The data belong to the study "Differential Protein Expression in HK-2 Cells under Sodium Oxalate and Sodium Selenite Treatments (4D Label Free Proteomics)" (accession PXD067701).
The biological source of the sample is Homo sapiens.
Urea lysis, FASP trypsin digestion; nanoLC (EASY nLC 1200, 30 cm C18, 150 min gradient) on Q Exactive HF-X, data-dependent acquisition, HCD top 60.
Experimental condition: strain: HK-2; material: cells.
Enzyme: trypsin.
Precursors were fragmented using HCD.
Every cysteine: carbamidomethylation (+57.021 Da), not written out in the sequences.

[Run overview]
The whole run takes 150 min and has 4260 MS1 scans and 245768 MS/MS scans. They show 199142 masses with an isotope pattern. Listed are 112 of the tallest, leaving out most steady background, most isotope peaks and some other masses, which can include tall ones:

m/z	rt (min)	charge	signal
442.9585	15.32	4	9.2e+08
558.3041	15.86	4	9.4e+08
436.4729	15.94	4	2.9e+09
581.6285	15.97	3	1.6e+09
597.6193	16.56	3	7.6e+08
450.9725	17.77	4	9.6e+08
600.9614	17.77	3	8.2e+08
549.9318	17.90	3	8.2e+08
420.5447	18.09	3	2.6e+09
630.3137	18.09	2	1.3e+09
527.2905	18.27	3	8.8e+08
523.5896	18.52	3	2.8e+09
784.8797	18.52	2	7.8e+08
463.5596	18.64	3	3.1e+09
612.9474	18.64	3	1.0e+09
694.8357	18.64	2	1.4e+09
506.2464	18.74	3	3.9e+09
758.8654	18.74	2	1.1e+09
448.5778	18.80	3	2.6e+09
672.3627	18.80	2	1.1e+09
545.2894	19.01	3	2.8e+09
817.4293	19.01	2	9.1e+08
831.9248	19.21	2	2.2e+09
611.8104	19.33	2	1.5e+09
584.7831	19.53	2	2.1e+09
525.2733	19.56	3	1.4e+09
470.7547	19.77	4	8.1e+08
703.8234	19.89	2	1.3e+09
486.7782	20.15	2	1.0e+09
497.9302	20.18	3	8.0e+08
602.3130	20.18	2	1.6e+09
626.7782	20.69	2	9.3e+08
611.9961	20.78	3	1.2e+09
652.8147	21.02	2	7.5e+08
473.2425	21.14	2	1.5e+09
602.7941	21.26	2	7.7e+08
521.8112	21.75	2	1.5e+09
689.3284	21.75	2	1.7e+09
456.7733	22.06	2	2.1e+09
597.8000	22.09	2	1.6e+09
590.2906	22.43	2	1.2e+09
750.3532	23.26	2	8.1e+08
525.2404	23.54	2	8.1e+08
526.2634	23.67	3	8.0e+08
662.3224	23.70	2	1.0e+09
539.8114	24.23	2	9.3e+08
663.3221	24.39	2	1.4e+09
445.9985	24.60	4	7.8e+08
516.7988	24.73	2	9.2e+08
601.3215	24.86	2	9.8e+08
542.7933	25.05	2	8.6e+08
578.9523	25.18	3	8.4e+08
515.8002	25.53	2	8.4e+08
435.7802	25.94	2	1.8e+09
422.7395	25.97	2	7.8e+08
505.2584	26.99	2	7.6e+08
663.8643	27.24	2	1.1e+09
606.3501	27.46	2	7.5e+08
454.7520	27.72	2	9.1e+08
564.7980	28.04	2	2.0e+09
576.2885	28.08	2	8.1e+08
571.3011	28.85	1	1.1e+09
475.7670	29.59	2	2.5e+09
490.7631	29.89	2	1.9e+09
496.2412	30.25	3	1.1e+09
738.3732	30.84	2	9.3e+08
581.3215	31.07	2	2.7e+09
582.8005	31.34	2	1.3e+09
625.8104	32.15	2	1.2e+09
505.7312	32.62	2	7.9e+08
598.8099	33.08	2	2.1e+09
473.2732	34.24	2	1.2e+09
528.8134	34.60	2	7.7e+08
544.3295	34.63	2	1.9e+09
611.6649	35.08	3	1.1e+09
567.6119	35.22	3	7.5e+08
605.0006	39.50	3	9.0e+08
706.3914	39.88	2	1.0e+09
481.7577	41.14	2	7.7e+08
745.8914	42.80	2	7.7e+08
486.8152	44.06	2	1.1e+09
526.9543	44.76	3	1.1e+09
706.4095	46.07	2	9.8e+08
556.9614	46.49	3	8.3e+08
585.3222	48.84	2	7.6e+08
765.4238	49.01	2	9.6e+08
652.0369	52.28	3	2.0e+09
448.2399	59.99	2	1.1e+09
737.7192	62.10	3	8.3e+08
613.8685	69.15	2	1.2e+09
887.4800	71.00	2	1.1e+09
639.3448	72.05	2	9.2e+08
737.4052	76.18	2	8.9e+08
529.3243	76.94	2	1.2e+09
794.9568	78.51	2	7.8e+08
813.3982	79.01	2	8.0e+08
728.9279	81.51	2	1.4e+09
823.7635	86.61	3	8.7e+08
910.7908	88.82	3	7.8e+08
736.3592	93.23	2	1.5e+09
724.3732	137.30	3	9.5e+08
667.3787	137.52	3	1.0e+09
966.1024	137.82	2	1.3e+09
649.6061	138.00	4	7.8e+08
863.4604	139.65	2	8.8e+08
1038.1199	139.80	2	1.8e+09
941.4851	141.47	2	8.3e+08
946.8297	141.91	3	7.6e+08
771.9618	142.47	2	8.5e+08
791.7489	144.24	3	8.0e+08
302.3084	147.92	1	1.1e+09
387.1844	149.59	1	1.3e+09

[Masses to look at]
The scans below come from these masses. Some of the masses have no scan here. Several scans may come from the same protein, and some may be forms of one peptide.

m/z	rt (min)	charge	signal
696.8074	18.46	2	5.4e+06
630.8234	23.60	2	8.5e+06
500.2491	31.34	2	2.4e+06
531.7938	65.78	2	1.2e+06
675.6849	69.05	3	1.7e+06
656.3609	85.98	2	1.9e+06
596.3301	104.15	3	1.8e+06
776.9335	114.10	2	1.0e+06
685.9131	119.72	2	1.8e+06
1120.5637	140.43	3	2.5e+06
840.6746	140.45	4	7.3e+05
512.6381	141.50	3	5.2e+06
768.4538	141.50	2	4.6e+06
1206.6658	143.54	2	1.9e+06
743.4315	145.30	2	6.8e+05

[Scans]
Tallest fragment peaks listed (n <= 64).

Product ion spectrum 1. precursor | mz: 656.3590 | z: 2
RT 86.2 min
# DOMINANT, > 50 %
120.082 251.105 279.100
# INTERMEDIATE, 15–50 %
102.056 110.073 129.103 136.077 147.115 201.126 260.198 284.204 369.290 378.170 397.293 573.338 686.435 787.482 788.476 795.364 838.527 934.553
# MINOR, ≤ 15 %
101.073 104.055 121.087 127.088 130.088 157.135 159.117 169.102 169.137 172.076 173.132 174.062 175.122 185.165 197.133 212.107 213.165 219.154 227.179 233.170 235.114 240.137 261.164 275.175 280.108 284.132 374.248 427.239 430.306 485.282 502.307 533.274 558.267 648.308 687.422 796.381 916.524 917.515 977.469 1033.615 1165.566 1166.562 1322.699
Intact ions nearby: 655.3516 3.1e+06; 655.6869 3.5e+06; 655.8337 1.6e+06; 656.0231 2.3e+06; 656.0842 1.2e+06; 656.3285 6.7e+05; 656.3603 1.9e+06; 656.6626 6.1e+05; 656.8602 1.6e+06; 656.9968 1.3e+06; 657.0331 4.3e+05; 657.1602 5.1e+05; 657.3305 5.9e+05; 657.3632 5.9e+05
Possible sequences:
* DYVFTLAQNLK (0.99)
Labelled peaks: 101.073 immonium Q | 120.082 immonium F | 121.087 immonium F iso1 | 129.103 y1-H2O | 130.088 y1-NH3 | 136.077 immonium Y | 147.115 y1 | 251.105 a2 | 260.198 y2 | 279.100 b2 | 374.248 y3 | 378.170 b3 | 485.282 y4-NH3 | 502.307 y4 | 573.338 y5 | 686.435 y6 | 787.482 y7 | 916.524 y8-H2O | 917.515 y8-NH3 | 934.553 y8 | 1033.615 y9 | 1165.566 b10

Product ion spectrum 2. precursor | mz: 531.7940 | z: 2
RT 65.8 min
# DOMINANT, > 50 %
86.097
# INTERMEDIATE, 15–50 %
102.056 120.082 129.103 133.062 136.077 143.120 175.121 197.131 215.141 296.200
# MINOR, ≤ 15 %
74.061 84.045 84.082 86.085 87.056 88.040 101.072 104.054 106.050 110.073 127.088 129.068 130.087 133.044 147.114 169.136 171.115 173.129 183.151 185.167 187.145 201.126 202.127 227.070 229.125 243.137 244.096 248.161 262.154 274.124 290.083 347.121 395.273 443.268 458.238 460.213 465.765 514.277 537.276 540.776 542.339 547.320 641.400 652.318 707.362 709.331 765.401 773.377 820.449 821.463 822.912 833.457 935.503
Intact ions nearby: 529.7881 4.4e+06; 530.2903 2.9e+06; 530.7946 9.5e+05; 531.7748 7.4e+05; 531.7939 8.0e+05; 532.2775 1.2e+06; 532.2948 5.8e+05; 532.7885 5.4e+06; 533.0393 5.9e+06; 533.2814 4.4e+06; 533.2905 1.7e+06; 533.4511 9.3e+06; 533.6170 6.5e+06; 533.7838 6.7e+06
Possible sequences:
* EIICWLTK (0.75)
* none of these (0.25)
Labelled peaks: 74.061 immonium T | 84.045 immonium E-H2O | 84.082 immonium K-NH3 | 86.097 immonium L/I | 102.056 a1 | 129.103 y1-H2O | 130.087 y1-NH3 | 133.044 immonium C(cam) | 147.114 y1 | 215.141 a2 | 243.137 b2 | 248.161 y2 | 707.362 y5 | 820.449 y6

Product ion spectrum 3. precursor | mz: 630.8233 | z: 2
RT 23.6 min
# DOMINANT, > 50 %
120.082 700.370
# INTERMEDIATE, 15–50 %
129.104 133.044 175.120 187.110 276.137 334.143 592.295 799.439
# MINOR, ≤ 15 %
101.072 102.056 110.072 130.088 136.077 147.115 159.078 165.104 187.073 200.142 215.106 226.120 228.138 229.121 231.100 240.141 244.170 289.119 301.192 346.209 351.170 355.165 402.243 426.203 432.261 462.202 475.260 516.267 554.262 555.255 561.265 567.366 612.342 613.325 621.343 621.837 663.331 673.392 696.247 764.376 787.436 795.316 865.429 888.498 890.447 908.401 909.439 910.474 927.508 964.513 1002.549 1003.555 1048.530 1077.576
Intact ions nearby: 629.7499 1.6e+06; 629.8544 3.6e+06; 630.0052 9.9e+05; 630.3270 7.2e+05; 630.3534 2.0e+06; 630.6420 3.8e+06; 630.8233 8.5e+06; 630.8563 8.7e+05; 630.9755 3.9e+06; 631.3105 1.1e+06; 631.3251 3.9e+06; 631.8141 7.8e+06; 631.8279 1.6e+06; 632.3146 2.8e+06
Possible sequences:
* DAFQVPQEAQK (0.99)
Labelled peaks: 101.072 immonium Q | 102.056 immonium E | 120.082 immonium F | 129.104 y1-H2O | 130.088 y1-NH3 | 147.115 y1 | 159.078 a2 | 187.073 b2 | 334.143 b3 | 346.209 y3 | 355.165 internal PQE | 426.203 internal PQEA | 462.202 b4 | 475.260 y4 | 554.262 internal PQEAQ | 561.265 b5 | 700.370 y6 | 799.439 y7 | 910.474 y8-NH3 | 927.508 y8

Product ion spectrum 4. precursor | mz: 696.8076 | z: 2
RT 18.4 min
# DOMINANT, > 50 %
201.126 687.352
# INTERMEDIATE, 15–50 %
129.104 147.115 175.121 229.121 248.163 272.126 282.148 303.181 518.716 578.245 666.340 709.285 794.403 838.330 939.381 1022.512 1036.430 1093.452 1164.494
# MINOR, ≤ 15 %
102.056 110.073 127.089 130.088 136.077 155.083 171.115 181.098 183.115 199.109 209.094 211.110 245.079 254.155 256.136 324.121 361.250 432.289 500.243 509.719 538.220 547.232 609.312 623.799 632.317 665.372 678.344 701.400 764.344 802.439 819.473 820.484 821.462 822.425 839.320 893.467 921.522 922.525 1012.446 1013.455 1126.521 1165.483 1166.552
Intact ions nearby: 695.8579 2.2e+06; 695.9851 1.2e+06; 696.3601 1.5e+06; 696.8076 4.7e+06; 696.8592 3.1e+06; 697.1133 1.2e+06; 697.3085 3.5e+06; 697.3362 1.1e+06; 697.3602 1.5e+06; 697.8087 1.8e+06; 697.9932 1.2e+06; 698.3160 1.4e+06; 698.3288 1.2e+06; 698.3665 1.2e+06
Possible sequences:
* EVAGPTEMCDQR (0.99)
Labelled peaks: 102.056 a1 | 127.089 internal GP-CO | 155.083 internal GP | 171.115 internal VA | 175.121 y1 | 181.098 internal PT-H2O | 199.109 internal PT | 201.126 a2 | 211.110 b2-H2O | 229.121 b2 | 282.148 b3-H2O | 303.181 y2 | 509.719 y8-H2O²⁺ | 518.716 y8²⁺ | 538.220 y9-H2O²⁺ | 547.232 y9²⁺ | 578.245 y4 | 709.285 y5 | 838.330 y6 | 939.381 y7 | 1036.430 y8 | 1093.452 y9 | 1164.494 y10

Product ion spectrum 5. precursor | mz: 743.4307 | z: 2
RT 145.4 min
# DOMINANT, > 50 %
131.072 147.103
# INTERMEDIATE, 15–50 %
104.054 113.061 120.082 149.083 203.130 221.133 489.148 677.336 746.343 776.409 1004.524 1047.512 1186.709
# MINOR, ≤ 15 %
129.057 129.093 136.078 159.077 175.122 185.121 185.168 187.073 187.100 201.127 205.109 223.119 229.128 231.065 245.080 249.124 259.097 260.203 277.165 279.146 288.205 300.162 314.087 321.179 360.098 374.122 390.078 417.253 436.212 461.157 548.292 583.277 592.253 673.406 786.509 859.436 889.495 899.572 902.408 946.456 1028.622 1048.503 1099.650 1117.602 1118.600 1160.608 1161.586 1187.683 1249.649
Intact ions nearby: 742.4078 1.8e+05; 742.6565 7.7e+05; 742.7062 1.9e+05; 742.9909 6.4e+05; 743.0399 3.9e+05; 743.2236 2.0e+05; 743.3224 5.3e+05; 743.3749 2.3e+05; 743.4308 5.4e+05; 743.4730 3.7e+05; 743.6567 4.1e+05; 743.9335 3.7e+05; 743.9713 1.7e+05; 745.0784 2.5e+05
Possible sequences:
* DAISAELLNWILK (0.75)
* none of these (0.25)
Labelled peaks: 159.077 a2 | 187.073 b2 | 673.406 y5 | 899.572 y7 | 1028.622 y8 | 1099.650 y9

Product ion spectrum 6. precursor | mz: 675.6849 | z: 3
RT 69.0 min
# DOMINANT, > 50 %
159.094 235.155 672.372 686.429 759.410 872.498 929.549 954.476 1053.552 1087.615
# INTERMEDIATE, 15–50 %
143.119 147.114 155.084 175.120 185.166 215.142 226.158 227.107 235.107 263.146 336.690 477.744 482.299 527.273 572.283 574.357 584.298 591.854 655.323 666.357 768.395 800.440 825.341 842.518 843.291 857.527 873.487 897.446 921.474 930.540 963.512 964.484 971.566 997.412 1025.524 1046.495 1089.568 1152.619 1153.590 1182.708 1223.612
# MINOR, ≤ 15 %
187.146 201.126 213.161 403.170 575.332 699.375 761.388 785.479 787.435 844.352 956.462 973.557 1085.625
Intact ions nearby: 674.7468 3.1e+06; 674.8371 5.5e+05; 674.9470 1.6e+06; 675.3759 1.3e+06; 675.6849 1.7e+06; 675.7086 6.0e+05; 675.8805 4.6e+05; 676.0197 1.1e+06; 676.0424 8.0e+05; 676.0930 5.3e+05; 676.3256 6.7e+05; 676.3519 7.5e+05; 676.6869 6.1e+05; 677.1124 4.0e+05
Possible sequences:
* QAAECGPEPGVSGVGELIVR (0.90)
Labelled peaks: 175.120 y1 | 591.854 y12²⁺ | 686.429 y6 | 785.479 y7 | 825.341 b8-H2O | 842.518 y8 | 929.549 y9 | 997.412 b10 | 1085.625 y11 | 1182.708 y12

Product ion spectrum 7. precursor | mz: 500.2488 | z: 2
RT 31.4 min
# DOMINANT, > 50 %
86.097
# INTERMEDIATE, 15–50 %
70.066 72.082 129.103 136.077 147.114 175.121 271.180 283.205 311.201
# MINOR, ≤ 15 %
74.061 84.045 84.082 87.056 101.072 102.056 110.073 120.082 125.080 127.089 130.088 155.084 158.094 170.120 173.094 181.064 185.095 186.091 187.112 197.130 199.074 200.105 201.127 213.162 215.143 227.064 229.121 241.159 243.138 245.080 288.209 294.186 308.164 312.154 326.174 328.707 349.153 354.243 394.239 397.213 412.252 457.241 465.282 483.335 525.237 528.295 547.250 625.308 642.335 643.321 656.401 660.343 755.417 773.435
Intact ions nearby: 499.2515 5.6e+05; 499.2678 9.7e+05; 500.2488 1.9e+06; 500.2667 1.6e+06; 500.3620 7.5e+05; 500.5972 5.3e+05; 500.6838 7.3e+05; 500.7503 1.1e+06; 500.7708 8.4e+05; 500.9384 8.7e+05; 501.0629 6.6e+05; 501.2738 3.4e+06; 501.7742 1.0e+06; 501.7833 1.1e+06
Possible sequences:
* EDINAYFK (0.85)
* none of these (0.15)
Labelled peaks: 84.045 immonium E-H2O | 84.082 immonium K-NH3 | 86.097 immonium L/I | 87.056 immonium N | 102.056 a1 | 120.082 immonium F | 129.103 y1-H2O | 130.088 y1-NH3 | 136.077 immonium Y | 147.114 y1 | 227.064 b2-H2O | 245.080 b2 | 294.186 y2 | 349.153 internal NAY | 457.241 y3 | 525.237 b5-H2O | 528.295 y4 | 625.308 y5-NH3 | 642.335 y5 | 755.417 y6

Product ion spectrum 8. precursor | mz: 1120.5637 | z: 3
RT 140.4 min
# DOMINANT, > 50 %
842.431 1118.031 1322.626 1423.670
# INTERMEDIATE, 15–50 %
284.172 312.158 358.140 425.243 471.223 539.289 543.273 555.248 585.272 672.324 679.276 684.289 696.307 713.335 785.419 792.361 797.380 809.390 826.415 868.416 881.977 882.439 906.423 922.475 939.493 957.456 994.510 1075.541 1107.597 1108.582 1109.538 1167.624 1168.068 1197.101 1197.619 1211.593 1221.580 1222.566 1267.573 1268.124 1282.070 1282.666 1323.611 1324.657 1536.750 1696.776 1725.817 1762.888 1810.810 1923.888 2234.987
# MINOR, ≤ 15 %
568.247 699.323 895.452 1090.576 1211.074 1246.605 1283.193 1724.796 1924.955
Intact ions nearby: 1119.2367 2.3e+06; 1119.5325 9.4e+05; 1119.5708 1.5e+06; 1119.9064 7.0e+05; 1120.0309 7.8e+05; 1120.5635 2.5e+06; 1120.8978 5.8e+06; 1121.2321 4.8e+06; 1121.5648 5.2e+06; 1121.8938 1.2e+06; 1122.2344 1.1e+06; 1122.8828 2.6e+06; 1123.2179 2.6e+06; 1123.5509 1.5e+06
Possible sequences:
* LNQNDQLLSVPDVINCLTTTYDGLEQMHK (0.99)
Labelled peaks: 284.172 y2 | 312.158 internal VPD | 358.140 internal QND | 425.243 internal PDVI | 471.223 internal NDQL | 539.289 internal PDVIN | 543.273 y4 | 568.247 b5-NH3 | 585.272 b5 | 672.324 y5 | 696.307 b6-NH3 | 699.323 internal PDVINC | 713.335 b6 | 785.419 y6 | 809.390 b7-NH3 | 826.415 b7 | 842.431 y7 | 922.475 b8-NH3 | 939.493 b8 | 957.456 y8 | 1107.597 b10-H2O | 1108.582 b10-NH3 | 1109.538 y19-NH3²⁺ | 1118.031 y19²⁺ | 1211.074 y21²⁺ | 1221.580 y10 | 1322.626 y11 | 1423.670 y12 | 1536.750 y13 | 1696.776 y14 | 1810.810 y15 | 1923.888 y16

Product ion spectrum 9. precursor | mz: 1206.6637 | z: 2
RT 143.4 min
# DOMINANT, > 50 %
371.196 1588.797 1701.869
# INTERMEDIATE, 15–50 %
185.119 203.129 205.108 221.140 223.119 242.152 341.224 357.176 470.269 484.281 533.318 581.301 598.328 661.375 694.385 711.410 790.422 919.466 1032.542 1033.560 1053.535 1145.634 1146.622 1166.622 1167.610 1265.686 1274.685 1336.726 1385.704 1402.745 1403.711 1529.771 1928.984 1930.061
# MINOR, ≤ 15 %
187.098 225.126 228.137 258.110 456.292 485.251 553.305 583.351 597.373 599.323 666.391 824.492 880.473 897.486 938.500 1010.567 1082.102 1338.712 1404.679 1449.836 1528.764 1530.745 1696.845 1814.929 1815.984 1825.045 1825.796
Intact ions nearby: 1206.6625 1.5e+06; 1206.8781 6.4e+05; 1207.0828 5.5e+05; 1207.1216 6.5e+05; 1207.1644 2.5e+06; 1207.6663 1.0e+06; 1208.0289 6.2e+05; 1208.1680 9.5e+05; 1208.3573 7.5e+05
Possible sequences:
* LQEINILWQELLEEQCLLK (0.99)
Labelled peaks: 225.126 b2-NH3 | 228.137 internal IN | 242.152 b2 | 258.110 internal QE | 341.224 internal INI | 371.196 b3 | 484.281 b4 | 533.318 y4 | 581.301 b5-NH3 | 598.328 b5 | 661.375 y5 | 694.385 b6-NH3 | 711.410 b6 | 790.422 y6 | 824.492 b7 | 919.466 y7 | 1010.567 b8 | 1032.542 y8 | 1145.634 y9 | 1274.685 y10 | 1385.704 y11-NH3 | 1402.745 y11 | 1588.797 y12 | 1701.869 y13

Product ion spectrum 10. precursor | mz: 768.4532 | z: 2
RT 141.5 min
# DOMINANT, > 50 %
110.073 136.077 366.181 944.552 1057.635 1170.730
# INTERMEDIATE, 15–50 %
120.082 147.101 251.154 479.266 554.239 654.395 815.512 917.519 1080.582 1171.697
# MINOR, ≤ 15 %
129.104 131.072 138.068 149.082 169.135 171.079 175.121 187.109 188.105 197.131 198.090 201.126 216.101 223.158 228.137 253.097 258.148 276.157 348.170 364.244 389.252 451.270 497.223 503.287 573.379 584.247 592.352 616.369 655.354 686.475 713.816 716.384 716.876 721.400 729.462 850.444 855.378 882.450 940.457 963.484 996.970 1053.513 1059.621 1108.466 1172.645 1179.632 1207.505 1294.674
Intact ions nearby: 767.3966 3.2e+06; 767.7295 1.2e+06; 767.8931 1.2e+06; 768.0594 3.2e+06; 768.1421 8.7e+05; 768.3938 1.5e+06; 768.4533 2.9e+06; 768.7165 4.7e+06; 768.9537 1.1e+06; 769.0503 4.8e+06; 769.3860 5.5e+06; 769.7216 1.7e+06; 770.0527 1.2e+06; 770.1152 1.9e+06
Possible sequences:
* DLHLLEEIALTLR (0.99)
Labelled peaks: 110.073 immonium H | 175.121 y1 | 201.126 a2 | 223.158 internal LH-CO | 251.154 internal LH | 348.170 b3-H2O | 366.181 b3 | 389.252 y3 | 451.270 a4 | 479.266 b4 | 573.379 y5 | 592.352 b5 | 654.395 y11²⁺ | 721.400 b6 | 815.512 y7 | 850.444 b7 | 944.552 y8 | 1057.635 y9 | 1170.730 y10

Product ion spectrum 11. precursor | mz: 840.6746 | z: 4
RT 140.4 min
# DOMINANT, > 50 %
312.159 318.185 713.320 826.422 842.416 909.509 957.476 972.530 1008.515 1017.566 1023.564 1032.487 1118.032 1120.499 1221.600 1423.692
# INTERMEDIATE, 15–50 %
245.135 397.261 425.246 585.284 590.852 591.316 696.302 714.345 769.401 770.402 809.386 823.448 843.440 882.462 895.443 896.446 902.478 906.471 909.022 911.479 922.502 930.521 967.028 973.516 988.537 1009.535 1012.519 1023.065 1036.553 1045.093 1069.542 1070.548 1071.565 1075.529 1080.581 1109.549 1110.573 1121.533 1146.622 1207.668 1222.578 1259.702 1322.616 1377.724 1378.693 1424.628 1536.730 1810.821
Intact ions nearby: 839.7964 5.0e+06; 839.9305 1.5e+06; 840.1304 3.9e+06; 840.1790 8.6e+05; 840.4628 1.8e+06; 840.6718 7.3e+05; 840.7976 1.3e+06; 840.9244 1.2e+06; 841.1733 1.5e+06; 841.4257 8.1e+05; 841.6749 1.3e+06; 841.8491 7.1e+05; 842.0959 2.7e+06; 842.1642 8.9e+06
The same neutral mass as scan 8, at another charge and at about the same time. Recurring here: scan 8's b6, y7, y11, y13, y15 and y19²⁺.
Possible sequences:
* LNQNDQLLSVPDVINCLTTTYDGLEQMHK (0.90)
Labelled peaks: 696.302 b6-NH3 | 713.320 b6 | 809.386 b7-NH3 | 842.416 y7 | 1008.515 b9-H2O | 1118.032 y19²⁺ | 1120.499 y9 | 1322.616 y11 | 1536.730 y13 | 1810.821 y15

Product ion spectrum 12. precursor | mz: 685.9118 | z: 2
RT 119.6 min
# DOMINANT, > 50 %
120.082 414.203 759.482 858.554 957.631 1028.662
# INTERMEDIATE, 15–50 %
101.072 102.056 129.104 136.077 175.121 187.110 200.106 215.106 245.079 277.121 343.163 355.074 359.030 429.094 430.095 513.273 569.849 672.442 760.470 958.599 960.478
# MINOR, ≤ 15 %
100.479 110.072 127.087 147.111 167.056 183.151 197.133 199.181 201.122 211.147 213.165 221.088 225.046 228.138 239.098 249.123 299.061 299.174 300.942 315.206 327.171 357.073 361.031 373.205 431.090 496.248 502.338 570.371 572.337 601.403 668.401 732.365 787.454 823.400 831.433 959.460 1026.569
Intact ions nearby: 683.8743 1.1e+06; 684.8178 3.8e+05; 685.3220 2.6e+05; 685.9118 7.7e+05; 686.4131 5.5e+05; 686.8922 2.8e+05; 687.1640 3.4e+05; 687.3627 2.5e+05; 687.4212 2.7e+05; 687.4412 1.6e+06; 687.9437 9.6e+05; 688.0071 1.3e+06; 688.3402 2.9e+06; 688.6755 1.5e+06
Possible sequences:
* DVQAVVSAVTLLR (0.99)
Labelled peaks: 101.072 immonium Q | 175.121 y1 | 187.110 a2 | 215.106 b2 | 299.174 internal VQA | 343.163 b3 | 414.203 b4 | 496.248 b5-NH3 | 502.338 y4 | 513.273 b5 | 569.849 y11-H2O²⁺ | 601.403 y5 | 672.442 y6 | 759.482 y7 | 858.554 y8 | 957.631 y9 | 1028.662 y10

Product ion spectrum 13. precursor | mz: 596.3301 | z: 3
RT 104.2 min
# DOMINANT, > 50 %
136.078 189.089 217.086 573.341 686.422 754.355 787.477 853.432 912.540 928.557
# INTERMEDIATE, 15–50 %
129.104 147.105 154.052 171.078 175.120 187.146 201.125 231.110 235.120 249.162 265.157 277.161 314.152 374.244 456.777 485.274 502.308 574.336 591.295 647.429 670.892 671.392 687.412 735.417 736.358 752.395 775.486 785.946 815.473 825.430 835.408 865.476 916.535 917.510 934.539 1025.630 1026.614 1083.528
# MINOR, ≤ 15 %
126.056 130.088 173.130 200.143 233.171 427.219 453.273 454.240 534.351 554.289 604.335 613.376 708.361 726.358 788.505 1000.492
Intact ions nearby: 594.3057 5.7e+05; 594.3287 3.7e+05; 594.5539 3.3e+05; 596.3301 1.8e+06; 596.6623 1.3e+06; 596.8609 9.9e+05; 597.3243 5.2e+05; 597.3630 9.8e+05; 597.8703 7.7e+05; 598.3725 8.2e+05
Compared with scan 1, this peptide measures about 475.27 Da heavier. Shared peaks include that scan's y3, y4, y5, y6, y7 and y8. Shifted by that mass: scan 1's b2 to 754.355 (b6 here), b3 to 853.432 (b7 here).
Possible sequences:
* HPQLDYVFTLAQNLK (0.99)
Labelled peaks: 129.104 y1-H2O | 130.088 y1-NH3 | 136.078 immonium Y | 235.120 b2 | 314.152 internal AQN | 374.244 y3 | 427.219 b7²⁺ | 485.274 y4-NH3 | 502.308 y4 | 573.341 y5 | 591.295 b5 | 686.422 y6 | 736.358 b6-H2O | 754.355 b6 | 787.477 y7 | 825.430 a7 | 835.408 b7-H2O | 853.432 b7 | 916.535 y8-H2O | 917.510 y8-NH3 | 934.539 y8 | 1000.492 b8 | 1083.528 b9-H2O

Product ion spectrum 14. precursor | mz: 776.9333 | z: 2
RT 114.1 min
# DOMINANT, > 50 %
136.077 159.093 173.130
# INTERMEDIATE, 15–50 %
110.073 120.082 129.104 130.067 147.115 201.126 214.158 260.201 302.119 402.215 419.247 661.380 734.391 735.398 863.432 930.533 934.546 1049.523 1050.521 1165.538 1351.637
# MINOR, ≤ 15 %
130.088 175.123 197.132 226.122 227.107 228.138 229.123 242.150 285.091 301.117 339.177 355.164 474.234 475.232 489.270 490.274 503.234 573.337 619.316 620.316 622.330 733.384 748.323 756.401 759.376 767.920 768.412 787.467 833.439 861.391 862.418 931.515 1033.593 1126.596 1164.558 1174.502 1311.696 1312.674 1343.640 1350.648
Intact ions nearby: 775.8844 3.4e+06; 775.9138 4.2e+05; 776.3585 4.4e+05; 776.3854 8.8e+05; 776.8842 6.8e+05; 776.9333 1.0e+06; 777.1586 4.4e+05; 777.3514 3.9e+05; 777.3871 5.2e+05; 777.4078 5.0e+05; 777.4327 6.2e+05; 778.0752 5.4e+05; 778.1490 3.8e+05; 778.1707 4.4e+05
Relative to scan 13, the neutral mass is about 234.12 Da lighter. Shared peaks include that scan's y5, y7 and y8. Shifted by that mass: scan 13's b7 to 619.316 (b5 here).
Possible sequences:
* QLDYVFTLAQNLK (0.99)
Labelled peaks: 120.082 immonium F | 129.104 y1-H2O | 130.088 y1-NH3 | 136.077 immonium Y | 147.115 y1 | 214.158 a2 | 242.150 b2 | 260.201 y2 | 573.337 y5 | 619.316 b5 | 767.920 prec-H2O²⁺ | 768.412 prec-NH3²⁺ | 787.467 y7 | 934.546 y8 | 1033.593 y9 | 1311.696 y11

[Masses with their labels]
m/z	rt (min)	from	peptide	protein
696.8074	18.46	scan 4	EVAGPTEMCDQR	UTRN
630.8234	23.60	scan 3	DAFQVPQEAQK	UTRN
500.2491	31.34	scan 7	EDINAYFK	UTRN
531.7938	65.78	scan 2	EIICWLTK (uncertain)	UTRN, if the peptide is right
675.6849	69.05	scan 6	QAAECGPEPGVSGVGELIVR	RDH14
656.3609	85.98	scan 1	DYVFTLAQNLK	UTRN
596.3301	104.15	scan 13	HPQLDYVFTLAQNLK	UTRN
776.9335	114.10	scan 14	QLDYVFTLAQNLK	UTRN
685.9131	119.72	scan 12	DVQAVVSAVTLLR	URB2
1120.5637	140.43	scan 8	LNQNDQLLSVPDVINCLTTTYDGLEQMHK	UTRN
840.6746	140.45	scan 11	LNQNDQLLSVPDVINCLTTTYDGLEQMHK	UTRN
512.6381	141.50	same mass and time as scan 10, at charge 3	DLHLLEEIALTLR	UTRN
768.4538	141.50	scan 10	DLHLLEEIALTLR	UTRN
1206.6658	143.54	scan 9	LQEINILWQELLEEQCLLK	UTRN
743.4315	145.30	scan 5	DAISAELLNWILK (uncertain)	UTRN, if the peptide is right

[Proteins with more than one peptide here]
- Scans 1, 3, 4, 7, 8, 9, 10, 11, 13 and 14: 9 peptides of Utrophin (UTRN, P46939). These scans cover residues 524-542, 798-805, 1007-1019, 1369-1379, 2280-2294, 2895-2923 and 2978-2989 of its 3433 residues. Scans 2 and 5 may belong here too.